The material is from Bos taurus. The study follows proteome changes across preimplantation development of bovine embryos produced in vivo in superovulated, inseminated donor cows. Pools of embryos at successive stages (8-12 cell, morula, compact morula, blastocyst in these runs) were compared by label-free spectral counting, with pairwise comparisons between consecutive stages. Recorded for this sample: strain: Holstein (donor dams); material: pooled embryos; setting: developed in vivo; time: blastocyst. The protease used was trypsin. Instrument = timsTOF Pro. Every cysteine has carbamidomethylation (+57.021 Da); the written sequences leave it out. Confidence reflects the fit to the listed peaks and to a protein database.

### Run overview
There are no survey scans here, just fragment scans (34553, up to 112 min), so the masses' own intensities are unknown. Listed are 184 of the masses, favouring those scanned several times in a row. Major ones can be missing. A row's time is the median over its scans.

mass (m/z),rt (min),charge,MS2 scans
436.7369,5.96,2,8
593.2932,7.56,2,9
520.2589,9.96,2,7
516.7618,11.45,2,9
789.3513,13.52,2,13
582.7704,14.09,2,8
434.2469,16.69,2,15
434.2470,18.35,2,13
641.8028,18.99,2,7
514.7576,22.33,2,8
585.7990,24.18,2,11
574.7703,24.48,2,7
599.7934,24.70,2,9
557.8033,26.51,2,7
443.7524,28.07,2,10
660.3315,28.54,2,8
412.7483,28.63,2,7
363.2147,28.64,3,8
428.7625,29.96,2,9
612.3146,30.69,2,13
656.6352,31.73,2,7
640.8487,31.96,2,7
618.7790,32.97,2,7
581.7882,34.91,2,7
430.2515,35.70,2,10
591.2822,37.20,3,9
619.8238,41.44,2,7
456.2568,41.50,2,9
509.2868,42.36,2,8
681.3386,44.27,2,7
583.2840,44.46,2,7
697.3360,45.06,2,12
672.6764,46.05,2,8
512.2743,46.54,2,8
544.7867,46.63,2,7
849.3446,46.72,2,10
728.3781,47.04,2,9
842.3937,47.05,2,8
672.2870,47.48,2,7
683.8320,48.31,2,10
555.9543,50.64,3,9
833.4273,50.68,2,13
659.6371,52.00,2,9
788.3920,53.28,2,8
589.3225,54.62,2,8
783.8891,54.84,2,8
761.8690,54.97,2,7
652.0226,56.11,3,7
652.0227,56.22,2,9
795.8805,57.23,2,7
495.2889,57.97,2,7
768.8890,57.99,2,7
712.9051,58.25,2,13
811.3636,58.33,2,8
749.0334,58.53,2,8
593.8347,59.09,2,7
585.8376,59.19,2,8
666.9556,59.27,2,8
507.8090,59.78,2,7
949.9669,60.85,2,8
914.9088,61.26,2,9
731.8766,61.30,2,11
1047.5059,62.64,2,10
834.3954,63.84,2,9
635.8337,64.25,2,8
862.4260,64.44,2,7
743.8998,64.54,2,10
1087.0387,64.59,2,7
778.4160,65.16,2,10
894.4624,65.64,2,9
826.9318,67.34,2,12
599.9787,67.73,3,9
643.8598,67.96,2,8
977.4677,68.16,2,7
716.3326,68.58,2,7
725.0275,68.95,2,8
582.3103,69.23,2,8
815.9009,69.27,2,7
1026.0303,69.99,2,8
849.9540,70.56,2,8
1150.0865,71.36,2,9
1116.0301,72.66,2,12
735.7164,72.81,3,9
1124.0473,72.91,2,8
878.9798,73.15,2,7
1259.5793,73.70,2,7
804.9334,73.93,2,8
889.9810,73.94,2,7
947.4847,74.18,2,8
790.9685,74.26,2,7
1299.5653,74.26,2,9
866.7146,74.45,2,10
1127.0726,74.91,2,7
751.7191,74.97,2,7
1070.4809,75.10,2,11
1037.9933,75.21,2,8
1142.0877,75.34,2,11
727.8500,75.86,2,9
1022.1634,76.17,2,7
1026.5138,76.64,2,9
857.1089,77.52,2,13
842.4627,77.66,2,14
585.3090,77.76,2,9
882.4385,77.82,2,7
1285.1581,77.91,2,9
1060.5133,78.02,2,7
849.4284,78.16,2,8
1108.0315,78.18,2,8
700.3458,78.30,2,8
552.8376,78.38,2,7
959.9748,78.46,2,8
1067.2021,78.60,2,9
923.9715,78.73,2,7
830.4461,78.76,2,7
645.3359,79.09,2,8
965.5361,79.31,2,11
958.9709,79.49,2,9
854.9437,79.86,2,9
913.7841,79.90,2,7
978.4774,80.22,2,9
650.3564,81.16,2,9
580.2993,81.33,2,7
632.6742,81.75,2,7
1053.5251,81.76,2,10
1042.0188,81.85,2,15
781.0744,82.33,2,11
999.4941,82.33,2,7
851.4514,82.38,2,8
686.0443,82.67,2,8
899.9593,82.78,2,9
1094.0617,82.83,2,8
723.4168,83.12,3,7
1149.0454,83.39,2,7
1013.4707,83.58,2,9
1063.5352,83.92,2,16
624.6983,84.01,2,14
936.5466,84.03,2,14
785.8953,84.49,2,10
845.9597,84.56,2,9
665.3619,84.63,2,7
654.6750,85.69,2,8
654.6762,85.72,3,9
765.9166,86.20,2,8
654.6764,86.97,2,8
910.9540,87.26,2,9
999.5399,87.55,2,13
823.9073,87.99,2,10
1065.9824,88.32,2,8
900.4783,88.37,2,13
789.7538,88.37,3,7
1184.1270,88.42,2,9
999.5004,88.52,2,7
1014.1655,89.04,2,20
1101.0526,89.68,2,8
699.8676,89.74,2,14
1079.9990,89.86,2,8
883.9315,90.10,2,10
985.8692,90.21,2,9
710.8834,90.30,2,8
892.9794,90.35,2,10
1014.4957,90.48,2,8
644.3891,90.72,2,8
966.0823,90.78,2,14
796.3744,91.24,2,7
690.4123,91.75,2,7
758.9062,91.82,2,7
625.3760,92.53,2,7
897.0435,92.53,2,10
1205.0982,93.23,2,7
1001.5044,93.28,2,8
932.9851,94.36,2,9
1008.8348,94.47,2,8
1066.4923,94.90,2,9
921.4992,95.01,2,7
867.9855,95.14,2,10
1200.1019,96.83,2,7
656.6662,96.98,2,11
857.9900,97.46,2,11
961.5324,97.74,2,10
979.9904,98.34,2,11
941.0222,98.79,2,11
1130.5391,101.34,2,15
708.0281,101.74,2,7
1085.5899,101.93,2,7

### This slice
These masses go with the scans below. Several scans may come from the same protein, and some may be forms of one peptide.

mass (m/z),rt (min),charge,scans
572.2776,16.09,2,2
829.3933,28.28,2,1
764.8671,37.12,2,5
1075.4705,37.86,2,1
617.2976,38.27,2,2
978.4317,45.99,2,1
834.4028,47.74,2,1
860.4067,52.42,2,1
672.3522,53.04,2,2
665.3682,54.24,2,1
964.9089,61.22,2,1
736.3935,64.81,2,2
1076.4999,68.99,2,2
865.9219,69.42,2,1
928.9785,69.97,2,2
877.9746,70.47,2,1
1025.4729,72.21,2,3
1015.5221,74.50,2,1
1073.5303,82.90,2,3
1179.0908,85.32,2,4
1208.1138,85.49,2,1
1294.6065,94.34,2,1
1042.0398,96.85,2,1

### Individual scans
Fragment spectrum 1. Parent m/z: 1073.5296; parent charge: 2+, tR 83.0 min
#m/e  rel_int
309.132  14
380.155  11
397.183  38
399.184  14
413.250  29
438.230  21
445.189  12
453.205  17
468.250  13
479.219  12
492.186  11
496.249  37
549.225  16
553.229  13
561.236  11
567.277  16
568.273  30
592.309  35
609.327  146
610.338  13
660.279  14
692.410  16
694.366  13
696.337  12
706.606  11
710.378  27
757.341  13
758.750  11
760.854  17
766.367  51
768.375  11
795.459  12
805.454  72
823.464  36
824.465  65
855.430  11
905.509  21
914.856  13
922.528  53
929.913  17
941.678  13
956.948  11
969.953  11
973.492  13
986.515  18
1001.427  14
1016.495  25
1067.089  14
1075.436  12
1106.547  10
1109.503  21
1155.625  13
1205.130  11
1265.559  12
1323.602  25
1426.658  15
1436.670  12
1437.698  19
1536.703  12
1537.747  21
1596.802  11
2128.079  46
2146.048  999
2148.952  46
Sequence: NPNAVLTLVDDDLAQEYQK (near certain)
Assigned peaks:
  438.230 y3
  567.277 y4
  766.367 y6
  1109.503 y9
  1323.602 y11
  1436.670 y12
  1537.747 y13
  1016.495 y18^2
  397.183 b4
  496.249 b5
  609.327 b6
  710.378 b7
  823.464 b8
  922.528 b9
  760.854 y13-NH3^2
  380.155 b4-NH3
  479.219 b5-NH3
  592.309 b6-NH3
  805.454 b8-H2O
  905.509 b9-NH3
  468.250 a5
  2146.048 precursor
  549.225 internal QEYQ

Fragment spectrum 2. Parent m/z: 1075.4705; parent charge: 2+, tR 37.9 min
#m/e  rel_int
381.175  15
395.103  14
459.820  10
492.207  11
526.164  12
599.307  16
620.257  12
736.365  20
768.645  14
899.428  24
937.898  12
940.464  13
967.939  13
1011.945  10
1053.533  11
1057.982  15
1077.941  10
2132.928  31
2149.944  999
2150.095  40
Sequence: TDFQQGCAETLYHSVHEK (very likely)
Assigned peaks:
  599.307 y5
  736.365 y6
  899.428 y7
  492.207 b4
  620.257 b5
  937.898 b16^2
  2149.944 precursor

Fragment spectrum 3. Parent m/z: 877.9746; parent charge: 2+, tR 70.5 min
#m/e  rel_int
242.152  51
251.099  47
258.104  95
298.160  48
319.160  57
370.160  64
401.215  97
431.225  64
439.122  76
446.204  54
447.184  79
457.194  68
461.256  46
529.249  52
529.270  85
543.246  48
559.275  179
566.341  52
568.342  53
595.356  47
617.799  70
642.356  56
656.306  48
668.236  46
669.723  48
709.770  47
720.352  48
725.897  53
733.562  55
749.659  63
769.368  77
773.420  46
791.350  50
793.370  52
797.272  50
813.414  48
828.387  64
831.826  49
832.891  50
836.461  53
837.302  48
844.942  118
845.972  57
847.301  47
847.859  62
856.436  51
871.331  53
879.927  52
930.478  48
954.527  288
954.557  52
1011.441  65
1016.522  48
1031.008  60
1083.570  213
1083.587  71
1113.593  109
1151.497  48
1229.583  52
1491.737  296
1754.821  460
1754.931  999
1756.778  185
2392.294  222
Sequence: LQIGM[Oxidation]IEGGVVLQEPR (very likely)
Assigned peaks:
  401.215 y3
  529.270 y4
  642.356 y5
  954.527 y9
  1083.587 y10
  242.152 b2
  1113.593 b11
  845.972 precursor-CH4SO^2

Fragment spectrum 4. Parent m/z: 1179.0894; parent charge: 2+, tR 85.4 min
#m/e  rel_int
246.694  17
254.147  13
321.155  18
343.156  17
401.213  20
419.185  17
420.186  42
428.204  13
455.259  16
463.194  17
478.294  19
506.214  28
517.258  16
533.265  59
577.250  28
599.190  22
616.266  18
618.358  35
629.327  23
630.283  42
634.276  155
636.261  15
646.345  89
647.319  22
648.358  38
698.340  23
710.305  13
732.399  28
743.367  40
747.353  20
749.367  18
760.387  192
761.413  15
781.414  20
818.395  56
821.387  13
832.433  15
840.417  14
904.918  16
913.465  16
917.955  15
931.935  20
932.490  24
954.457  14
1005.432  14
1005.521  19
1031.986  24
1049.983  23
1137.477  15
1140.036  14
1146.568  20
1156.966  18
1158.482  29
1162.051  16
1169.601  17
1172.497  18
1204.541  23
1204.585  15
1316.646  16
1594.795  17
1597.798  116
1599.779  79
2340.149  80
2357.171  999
Sequence: NFSAIINPPQACILAIGASEDR (near certain)
Assigned peaks:
  419.185 y3
  506.214 y4
  577.250 y5
  634.276 y6
  747.353 y7
  818.395 y8
  1204.585 y11
  1597.798 y15
  420.186 b4
  533.265 b5
  646.345 b6
  760.387 b7
  616.266 y6-H2O
  913.465 y9-H2O
  629.327 b6-NH3
  743.367 b7-NH3
  840.417 b8-NH3
  321.155 a3
  618.358 a6
  732.399 a7
  2357.171 precursor

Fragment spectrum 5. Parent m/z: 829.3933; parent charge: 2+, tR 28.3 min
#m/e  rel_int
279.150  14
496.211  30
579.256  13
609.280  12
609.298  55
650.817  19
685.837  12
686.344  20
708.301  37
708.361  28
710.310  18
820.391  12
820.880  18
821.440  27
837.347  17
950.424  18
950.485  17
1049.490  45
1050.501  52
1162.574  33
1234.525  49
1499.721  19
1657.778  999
Sequence: SAEAHLVLEEESSEK (near certain)
Assigned peaks:
  579.256 y5
  708.301 y6
  837.347 y7
  950.424 y8
  1049.490 y9
  1162.574 y10
  685.837 y12^2
  1499.721 y13
  496.211 b5
  609.298 b6
  708.361 b7
  821.440 b8
  950.485 b9
  820.391 precursor-H2O^2
  820.880 precursor-NH3^2
  1657.778 precursor
  686.344 y12^2 13C
  1050.501 y9 13C

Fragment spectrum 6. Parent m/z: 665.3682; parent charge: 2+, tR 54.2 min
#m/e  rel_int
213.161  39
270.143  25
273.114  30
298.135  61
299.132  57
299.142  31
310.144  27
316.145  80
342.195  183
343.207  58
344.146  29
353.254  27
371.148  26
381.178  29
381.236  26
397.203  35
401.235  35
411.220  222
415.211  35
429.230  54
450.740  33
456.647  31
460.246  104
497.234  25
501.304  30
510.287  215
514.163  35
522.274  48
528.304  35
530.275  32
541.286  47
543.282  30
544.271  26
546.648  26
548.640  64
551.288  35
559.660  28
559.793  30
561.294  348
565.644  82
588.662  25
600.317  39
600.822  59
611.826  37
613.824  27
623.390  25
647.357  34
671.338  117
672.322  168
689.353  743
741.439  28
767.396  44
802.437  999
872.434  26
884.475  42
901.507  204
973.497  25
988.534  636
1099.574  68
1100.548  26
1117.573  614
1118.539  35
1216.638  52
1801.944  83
Sequence: LVESVIQTAVDR (near certain)
Assigned peaks:
  460.246 y4
  561.294 y5
  689.353 y6
  802.437 y7
  901.507 y8
  988.534 y9
  1117.573 y10
  1216.638 y11
  213.161 b2
  342.195 b3
  429.230 b4
  528.304 b5
  273.114 y2-NH3
  543.282 y5-H2O
  544.271 y5-NH3
  671.338 y6-H2O
  672.322 y6-NH3
  884.475 y8-NH3
  1099.574 y10-H2O
  1100.548 y10-NH3
  600.317 y11-NH3^2
  411.220 b4-H2O
  510.287 b5-H2O
  401.235 a4
  298.135 internal VES-H2O
  316.145 internal VES

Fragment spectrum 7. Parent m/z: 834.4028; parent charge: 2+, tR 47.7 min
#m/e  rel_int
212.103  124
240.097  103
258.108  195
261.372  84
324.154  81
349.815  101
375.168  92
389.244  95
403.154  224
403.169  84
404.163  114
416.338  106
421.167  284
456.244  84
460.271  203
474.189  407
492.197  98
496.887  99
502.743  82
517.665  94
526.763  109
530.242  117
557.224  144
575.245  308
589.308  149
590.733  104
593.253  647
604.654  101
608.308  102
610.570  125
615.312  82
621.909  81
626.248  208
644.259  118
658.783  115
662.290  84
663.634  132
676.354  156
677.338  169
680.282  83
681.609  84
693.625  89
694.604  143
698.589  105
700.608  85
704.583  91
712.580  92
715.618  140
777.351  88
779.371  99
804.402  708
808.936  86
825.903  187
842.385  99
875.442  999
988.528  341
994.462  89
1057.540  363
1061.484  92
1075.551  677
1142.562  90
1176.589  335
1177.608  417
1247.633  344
Sequence: EQYATSLAQSEAELK (near certain)
Assigned peaks:
  389.244 y3
  460.271 y4
  589.308 y5
  676.354 y6
  804.402 y7
  875.442 y8
  988.528 y9
  1075.551 y10
  1176.589 y11
  1247.633 y12
  258.108 b2
  421.167 b3
  492.197 b4
  593.253 b5
  680.282 b6
  1057.540 y10-H2O
  615.312 y12-H2O^2
  240.097 b2-H2O
  403.154 b3-H2O
  474.189 b4-H2O
  575.245 b5-H2O
  1061.484 b10-H2O
  825.903 precursor-NH3^2

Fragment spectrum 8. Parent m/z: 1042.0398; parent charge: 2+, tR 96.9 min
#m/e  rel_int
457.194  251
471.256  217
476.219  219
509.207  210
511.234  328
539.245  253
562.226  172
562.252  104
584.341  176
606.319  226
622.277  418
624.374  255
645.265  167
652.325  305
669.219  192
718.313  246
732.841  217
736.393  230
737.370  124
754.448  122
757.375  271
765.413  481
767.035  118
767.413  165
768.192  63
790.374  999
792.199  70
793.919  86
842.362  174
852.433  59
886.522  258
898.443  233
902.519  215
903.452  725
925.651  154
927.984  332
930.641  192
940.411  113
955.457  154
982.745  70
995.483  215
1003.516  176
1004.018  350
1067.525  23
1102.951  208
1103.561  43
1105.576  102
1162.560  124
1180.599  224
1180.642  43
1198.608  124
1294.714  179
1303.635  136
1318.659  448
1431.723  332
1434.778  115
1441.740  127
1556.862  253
Sequence: LDYFLLSQSLLPALCDSK (near certain)
Assigned peaks:
  509.207 y4
  622.277 y5
  790.374 y7
  903.452 y8
  1103.561 y10
  1318.659 y12
  1431.723 y13
  927.984 y16^2
  539.245 b4
  652.325 b5
  765.413 b6
  852.433 b7
  1067.525 b9
  1180.642 b10
  1556.862 b14-H2O

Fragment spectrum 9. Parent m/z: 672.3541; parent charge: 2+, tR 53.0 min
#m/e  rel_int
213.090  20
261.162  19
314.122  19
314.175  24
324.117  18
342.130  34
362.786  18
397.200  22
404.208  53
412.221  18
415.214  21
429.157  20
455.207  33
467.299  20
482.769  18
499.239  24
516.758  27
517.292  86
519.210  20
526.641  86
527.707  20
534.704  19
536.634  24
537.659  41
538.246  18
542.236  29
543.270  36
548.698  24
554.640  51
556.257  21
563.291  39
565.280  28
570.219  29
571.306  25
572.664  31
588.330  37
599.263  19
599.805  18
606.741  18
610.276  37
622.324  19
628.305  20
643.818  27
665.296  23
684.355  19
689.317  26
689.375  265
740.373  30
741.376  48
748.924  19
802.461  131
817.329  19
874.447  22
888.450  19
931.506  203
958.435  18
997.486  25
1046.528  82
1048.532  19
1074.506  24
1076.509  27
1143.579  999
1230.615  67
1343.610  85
Sequence: LSPDELTALQEK (near certain)
Assigned peaks:
  404.208 y3
  517.292 y4
  588.330 y5
  689.375 y6
  802.461 y7
  931.506 y8
  1046.528 y9
  1143.579 y10
  1230.615 y11
  542.236 b5
  571.306 y5-NH3
  563.291 y10-H2O^2
  324.117 internal PDE-H2O
  342.130 internal PDE
  415.214 internal ELTA
  429.157 internal SPDE
  455.207 internal PDEL
  556.257 internal PDELT

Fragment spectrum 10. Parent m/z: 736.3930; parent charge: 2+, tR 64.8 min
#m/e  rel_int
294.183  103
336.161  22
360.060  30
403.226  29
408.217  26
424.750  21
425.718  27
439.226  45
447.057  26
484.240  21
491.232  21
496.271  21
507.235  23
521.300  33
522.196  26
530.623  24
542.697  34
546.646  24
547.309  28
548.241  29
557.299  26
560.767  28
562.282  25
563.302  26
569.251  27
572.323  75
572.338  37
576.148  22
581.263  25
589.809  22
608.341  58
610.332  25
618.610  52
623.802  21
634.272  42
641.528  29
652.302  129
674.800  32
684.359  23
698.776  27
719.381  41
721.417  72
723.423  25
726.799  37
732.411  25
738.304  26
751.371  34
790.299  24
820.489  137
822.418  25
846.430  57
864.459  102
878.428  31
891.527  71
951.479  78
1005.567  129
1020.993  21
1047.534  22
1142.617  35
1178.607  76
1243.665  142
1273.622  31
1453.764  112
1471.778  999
Sequence: DLTHNAVISINFK (near certain)
Assigned peaks:
  294.183 y2
  408.217 y3
  521.300 y4
  608.341 y5
  721.417 y6
  820.489 y7
  891.527 y8
  1005.567 y9
  1142.617 y10
  1243.665 y11
  581.263 b5
  652.302 b6
  751.371 b7
  864.459 b8
  951.479 b9
  1178.607 b11
  589.809 b11^2
  563.302 y10-NH3^2
  846.430 b8-H2O
  1047.534 b10-NH3
  1471.778 precursor

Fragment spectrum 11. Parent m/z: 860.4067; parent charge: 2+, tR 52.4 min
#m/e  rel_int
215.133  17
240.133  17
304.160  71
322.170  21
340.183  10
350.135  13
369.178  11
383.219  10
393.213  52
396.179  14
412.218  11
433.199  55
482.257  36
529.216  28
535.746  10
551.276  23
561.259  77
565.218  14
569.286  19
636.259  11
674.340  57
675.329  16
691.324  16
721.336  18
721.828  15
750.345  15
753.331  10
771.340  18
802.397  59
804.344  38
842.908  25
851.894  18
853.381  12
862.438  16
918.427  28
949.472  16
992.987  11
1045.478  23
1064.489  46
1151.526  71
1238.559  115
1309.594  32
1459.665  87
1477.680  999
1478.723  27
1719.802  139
Sequence: ELPAASSDFQLQEER (near certain)
Assigned peaks:
  304.160 y2
  433.199 y3
  561.259 y4
  674.340 y5
  802.397 y6
  949.472 y7
  1064.489 y8
  1151.526 y9
  1238.559 y10
  1309.594 y11
  1477.680 y13
  340.183 b3
  482.257 b5
  569.286 b6
  771.340 b8
  918.427 b9
  1459.665 y13-H2O
  322.170 b3-H2O
  393.213 b4-H2O
  551.276 b6-H2O
  753.331 b8-H2O
  851.894 precursor-NH3^2
  1719.802 precursor
  240.133 internal PAA
  350.135 internal SDF

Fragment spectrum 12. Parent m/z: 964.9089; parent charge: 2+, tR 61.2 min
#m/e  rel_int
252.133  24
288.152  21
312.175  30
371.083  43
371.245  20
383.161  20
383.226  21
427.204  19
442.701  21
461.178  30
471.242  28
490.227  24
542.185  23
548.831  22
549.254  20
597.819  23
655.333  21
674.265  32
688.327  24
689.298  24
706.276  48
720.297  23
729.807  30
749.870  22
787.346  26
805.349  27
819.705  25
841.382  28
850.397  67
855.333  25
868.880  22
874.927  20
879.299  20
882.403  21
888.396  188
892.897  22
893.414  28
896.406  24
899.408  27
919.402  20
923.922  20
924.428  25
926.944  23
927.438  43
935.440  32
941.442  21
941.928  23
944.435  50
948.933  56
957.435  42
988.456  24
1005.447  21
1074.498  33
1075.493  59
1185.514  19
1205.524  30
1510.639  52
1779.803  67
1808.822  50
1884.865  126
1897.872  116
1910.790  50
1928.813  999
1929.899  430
Sequence: GFDVASM[Oxidation]MSVTLSCDHR (near certain)
Assigned peaks:
  312.175 y2
  427.204 y3
  674.265 y5
  787.346 y6
  888.396 y7
  1074.498 y9
  1205.524 y10
  720.297 y12^2
  1510.639 y13
  805.349 y14^2
  490.227 b5
  855.333 b8
  706.276 b7-H2O
  1928.813 precursor

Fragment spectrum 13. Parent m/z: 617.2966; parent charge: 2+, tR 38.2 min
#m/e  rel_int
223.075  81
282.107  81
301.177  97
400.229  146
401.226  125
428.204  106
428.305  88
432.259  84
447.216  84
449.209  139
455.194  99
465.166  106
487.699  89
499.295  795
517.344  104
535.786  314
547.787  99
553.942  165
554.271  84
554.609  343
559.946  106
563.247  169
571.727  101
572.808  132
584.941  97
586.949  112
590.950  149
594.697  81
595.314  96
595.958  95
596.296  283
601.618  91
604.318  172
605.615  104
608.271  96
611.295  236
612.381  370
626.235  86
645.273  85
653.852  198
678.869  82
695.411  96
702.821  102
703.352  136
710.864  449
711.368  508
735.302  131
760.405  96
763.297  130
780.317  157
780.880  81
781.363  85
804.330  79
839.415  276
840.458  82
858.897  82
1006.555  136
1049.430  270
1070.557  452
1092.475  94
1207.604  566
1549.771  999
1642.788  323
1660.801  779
Sequence: AM[Oxidation]AVSSGDVPGAR (toss-up)
Assigned peaks:
  400.229 y4
  499.295 y5
  563.247 b6
  735.302 b8

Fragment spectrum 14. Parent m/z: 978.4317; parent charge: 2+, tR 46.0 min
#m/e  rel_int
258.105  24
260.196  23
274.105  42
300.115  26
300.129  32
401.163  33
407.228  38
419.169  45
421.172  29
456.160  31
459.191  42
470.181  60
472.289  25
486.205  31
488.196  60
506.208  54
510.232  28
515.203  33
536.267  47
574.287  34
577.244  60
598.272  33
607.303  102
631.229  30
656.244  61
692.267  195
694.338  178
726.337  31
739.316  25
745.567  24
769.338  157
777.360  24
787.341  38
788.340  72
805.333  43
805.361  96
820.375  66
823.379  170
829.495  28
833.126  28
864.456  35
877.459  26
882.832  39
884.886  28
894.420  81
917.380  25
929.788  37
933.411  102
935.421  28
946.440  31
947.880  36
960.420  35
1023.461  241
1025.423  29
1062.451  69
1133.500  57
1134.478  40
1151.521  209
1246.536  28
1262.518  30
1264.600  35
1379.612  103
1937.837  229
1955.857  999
Sequence: STETSADLQEAESAEM[Oxidation]LK (near certain)
Assigned peaks:
  260.196 y2
  407.228 y3
  536.267 y4
  607.303 y5
  694.338 y6
  823.379 y7
  894.420 y8
  1023.461 y9
  1151.521 y10
  1264.600 y11
  1379.612 y12
  769.338 y14^2
  419.169 b4
  506.208 b5
  577.244 b6
  692.267 b7
  805.361 b8
  933.411 b9
  1062.451 b10
  1133.500 b11
  1262.518 b12
  1134.478 y10-NH3
  300.115 b3-H2O
  401.163 b4-H2O
  488.196 b5-H2O
  787.341 b8-H2O
  777.360 a8
  946.440 precursor-CH4SO^2
  1955.857 precursor
  258.105 internal QE

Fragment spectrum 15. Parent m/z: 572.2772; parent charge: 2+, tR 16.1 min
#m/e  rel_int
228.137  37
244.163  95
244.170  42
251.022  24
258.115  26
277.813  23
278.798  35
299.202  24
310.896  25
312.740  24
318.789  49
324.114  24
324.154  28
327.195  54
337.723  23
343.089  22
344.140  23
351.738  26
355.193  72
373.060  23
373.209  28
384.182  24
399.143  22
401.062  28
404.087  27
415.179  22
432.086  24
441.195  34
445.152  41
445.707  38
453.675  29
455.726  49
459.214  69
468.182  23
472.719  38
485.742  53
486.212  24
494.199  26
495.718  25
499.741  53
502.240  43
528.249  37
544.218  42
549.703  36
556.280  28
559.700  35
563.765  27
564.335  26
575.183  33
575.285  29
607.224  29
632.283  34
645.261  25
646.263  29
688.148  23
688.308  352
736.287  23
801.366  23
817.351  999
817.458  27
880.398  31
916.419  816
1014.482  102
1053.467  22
Sequence: GAVVEDAEEPK (near certain)
Assigned peaks:
  244.163 y2
  373.209 y3
  502.240 y4
  688.308 y6
  817.351 y7
  916.419 y8
  228.137 b3
  327.195 b4
  355.193 y3-H2O
  499.741 y9-NH3^2
  563.765 precursor-NH3^2
  344.140 internal VED
  415.179 internal VEDA
  445.152 internal EDAE

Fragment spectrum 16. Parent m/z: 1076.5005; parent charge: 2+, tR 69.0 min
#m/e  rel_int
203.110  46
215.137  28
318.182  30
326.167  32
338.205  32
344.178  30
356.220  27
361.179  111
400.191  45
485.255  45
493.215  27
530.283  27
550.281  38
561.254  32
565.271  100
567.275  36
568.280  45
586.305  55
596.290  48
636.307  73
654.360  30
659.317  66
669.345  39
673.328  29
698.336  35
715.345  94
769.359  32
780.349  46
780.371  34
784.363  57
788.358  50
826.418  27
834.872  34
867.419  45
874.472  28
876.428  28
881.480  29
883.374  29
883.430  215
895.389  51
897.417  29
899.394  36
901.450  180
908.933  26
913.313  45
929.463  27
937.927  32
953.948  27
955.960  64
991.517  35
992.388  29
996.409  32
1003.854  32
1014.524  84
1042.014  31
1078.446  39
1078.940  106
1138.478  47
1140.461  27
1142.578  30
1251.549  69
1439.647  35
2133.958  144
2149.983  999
Sequence: EILETESVLQDDGSAGFGER (near certain)
Assigned peaks:
  361.179 y3
  565.271 y5
  636.307 y6
  780.371 y8
  895.389 y9
  1138.478 y11
  1251.549 y12
  356.220 b3
  485.255 b4
  586.305 b5
  715.345 b6
  901.450 b8
  1014.524 b9
  1142.578 b10
  992.388 y10-H2O
  338.205 b3-H2O
  784.363 b7-H2O
  883.430 b8-H2O
  215.137 a2
  326.167 internal LET-H2O
  344.178 internal LET

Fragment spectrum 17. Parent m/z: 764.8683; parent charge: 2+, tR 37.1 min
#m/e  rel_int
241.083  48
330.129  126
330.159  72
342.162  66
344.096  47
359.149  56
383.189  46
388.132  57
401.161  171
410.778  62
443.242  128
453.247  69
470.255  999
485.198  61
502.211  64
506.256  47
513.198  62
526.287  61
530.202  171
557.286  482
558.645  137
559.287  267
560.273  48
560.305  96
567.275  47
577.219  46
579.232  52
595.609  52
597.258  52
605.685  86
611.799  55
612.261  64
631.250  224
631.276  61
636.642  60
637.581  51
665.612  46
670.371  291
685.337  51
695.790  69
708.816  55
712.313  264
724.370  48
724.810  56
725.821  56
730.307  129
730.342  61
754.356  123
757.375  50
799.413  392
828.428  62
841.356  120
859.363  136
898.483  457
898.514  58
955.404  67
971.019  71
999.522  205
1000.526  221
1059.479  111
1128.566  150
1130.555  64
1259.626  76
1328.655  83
Sequence: AEAEETVELSPPEK (near certain)
Assigned peaks:
  470.255 y4
  557.286 y5
  670.371 y6
  799.413 y7
  898.483 y8
  999.522 y9
  1128.566 y10
  1328.655 y12
  401.161 b4
  530.202 b5
  631.250 b6
  730.307 b7
  859.363 b8
  1059.479 b10
  712.313 b7-H2O
  841.356 b8-H2O
  502.211 a5
  443.242 internal TVEL
  1000.526 y9 13C

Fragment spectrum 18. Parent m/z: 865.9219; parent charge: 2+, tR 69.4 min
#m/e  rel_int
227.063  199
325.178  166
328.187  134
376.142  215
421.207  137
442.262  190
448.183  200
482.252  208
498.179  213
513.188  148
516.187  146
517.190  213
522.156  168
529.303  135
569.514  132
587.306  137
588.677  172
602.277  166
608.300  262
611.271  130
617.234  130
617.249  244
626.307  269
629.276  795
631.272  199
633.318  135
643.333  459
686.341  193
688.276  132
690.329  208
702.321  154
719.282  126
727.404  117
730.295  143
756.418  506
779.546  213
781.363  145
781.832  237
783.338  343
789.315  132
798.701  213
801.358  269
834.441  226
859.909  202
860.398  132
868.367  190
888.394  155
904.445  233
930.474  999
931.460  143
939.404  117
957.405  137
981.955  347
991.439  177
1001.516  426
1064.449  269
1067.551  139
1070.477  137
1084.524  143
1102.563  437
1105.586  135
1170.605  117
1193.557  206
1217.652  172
Sequence: DGEVDITASSIPELER (very likely)
Assigned peaks:
  643.333 y5
  756.418 y6
  930.474 y8
  1001.516 y9
  1102.563 y10
  516.187 b5
  629.276 b6
  801.358 b8
  888.394 b9
  626.307 y5-NH3
  498.179 b5-H2O
  611.271 b6-H2O
  783.338 b8-H2O
  957.405 b10-H2O
  1070.477 b11-H2O

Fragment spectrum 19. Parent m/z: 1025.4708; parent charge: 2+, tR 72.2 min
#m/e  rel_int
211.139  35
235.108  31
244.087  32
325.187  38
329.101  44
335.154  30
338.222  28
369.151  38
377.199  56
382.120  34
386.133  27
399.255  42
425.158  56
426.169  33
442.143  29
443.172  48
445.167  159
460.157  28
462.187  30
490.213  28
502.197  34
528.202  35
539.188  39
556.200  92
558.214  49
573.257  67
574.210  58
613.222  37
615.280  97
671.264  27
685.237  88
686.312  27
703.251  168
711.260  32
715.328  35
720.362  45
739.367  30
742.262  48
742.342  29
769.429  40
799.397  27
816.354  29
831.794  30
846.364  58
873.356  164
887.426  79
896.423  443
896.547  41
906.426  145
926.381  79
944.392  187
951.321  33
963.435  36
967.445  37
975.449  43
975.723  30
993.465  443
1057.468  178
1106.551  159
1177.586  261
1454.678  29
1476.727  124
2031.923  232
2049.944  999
Sequence: EEPSMEGLALSADTEITEK (near certain)
Assigned peaks:
  377.199 y3
  720.362 y6
  906.426 y8
  993.465 y9
  1106.551 y10
  1177.586 y11
  1476.727 y14
  896.423 y17^2
  443.172 b4
  574.210 b5
  703.251 b6
  873.356 b8
  944.392 b9
  1057.468 b10
  975.449 y9-H2O
  887.426 y17-H2O^2
  425.158 b4-H2O
  556.200 b5-H2O
  685.237 b6-H2O
  742.262 b7-H2O
  926.381 b9-H2O
  445.167 internal EPSM

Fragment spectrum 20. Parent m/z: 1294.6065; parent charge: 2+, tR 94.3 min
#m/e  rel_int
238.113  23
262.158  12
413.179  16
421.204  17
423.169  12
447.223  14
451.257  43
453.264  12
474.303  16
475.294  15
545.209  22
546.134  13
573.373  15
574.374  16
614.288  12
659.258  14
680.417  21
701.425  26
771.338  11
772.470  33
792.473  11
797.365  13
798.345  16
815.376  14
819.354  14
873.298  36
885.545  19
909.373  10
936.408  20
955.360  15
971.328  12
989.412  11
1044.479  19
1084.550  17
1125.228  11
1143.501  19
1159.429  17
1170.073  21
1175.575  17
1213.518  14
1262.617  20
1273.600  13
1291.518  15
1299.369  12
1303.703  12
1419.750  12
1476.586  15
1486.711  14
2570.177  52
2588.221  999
Sequence: CYVDM[Oxidation]STVDADTVTELAQVIVSR (very likely)
Assigned peaks:
  474.303 y4
  573.373 y5
  701.425 y6
  772.470 y7
  885.545 y8
  423.169 b3
  873.298 b7
  1262.617 precursor-CH4SO^2
  2588.221 precursor

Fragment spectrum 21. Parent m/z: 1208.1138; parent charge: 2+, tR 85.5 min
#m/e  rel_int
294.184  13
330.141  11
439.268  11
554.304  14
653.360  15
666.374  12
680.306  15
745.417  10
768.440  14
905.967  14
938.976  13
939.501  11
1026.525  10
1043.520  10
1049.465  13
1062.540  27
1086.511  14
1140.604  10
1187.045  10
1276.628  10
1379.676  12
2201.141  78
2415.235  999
Sequence: DVPVGAIICITVDKPEDVEAFK (toss-up)
Assigned peaks:
  294.184 y2
  1062.540 y9
  1276.628 y11
  938.976 y16^2
  2201.141 y20
  2415.235 precursor

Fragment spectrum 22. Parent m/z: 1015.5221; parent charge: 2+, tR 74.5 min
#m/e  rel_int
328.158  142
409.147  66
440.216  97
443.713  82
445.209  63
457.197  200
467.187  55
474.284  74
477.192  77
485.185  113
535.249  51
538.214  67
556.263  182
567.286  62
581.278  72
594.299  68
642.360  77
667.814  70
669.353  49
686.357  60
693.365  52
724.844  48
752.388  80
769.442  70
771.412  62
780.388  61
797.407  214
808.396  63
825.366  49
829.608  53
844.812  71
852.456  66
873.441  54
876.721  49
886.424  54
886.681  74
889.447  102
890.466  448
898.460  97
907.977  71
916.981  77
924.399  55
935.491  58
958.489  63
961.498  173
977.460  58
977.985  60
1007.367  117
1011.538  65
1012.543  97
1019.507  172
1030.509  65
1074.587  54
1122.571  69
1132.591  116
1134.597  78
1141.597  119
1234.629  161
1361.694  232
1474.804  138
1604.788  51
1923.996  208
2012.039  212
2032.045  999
Sequence: AQQEVLQTLEPQVDYLR (near certain)
Assigned peaks:
  890.466 y7
  1019.507 y8
  1132.591 y9
  1361.694 y11
  328.158 b3
  457.197 b4
  556.263 b5
  669.353 b6
  797.407 b7
  898.460 b8
  1011.538 b9
  873.441 y7-NH3
  780.388 b7-NH3
  1122.571 b10-H2O

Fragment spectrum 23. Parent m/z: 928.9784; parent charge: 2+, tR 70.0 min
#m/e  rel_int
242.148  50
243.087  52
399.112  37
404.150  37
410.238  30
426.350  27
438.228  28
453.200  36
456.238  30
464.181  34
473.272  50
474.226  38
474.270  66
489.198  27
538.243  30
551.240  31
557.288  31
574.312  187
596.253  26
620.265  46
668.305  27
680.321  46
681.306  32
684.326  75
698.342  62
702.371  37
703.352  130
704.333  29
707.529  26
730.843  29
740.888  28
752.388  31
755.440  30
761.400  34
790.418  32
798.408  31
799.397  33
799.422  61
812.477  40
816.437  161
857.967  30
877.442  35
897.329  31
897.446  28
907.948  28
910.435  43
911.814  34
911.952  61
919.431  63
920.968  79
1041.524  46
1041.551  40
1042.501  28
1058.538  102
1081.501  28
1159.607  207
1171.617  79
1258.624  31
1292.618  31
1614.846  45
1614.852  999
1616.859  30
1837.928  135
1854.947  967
Sequence: NQPGSTLTEILETPASAK (very likely)
Assigned peaks:
  473.272 y5
  574.312 y6
  703.352 y7
  816.437 y8
  1159.607 y11
  1614.852 y16
  698.342 b7
  799.397 b8
  1041.524 b10
  456.238 y5-NH3
  557.288 y6-NH3
  799.422 y8-NH3
  1041.551 y10-NH3
  680.321 b7-H2O
  681.306 b7-NH3
  910.435 b9-H2O

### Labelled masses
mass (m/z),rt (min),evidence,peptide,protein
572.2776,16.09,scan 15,GAVVEDAEEPK,APEX1
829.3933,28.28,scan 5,SAEAHLVLEEESSEK,AKAP12
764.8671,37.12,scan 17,AEAEETVELSPPEK,AKAP12
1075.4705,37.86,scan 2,TDFQQGCAETLYHSVHEK,ETHE1
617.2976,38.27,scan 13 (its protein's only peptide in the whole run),AM[Oxidation]AVSSGDVPGAR (uncertain),"AIRE, if the peptide is right (rests on one peptide)"
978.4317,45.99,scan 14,STETSADLQEAESAEM[Oxidation]LK,AKAP12
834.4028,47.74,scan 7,EQYATSLAQSEAELK,MACF1
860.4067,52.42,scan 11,ELPAASSDFQLQEER,AKAP12
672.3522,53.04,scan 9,LSPDELTALQEK,MACF1
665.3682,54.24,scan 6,LVESVIQTAVDR,AKAP12
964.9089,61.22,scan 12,GFDVASM[Oxidation]MSVTLSCDHR,DLAT
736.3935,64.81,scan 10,DLTHNAVISINFK,XRN2
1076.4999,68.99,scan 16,EILETESVLQDDGSAGFGER,AKAP12
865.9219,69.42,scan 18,DGEVDITASSIPELER,BAZ2A
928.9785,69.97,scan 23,NQPGSTLTEILETPASAK,IQGAP2
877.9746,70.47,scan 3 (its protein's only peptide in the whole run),LQIGM[Oxidation]IEGGVVLQEPR,MRPL18 (rests on one peptide)
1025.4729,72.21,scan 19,EEPSMEGLALSADTEITEK,AKAP12
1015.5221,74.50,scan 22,AQQEVLQTLEPQVDYLR,MACF1
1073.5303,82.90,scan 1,NPNAVLTLVDDDLAQEYQK,IQGAP2
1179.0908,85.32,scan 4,NFSAIINPPQACILAIGASEDR,DLAT
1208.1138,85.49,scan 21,DVPVGAIICITVDKPEDVEAFK (uncertain),"DLAT, if the peptide is right"
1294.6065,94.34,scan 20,CYVDM[Oxidation]STVDADTVTELAQVIVSR,GLYR1
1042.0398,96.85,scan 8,LDYFLLSQSLLPALCDSK,a variant or close relative of APEX1

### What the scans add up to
- Scans 1 and 23: 2 peptides of IQ motif containing GTPase activating protein 2 (IQGAP2, A0AAA9TLU6). These scans cover residues 243-261 and 1317-1334 of its 1579 residues.
- Scans 4 and 12: 2 peptides of Dihydrolipoyllysine-residue acetyltransferase component of pyruvate dehydrogenase complex (DLAT, P11180). These scans cover residues 575-596 and 605-621 of its 647 residues. Scan 21 may belong here too.
- Scans 5, 6, 11, 14, 16, 17 and 19: 7 peptides of A-kinase anchoring protein 12 (AKAP12, A0A3Q1MSB2). These scans cover residues 406-437, 1185-1199, 1242-1260, 1407-1421, 1512-1523 and 1632-1651 of its 1740 residues.
- Scans 7, 9 and 22: 3 peptides of Microtubule actin crosslinking factor 1 (MACF1, A0AAA9T0L5). These scans cover residues 3696-3707, 3858-3872 and 5056-5072 of its 7557 residues.
- Scans 8 and 15: 2 peptides of DNA repair nuclease/redox regulator APEX1 (APEX1, P23196) or of its close relatives.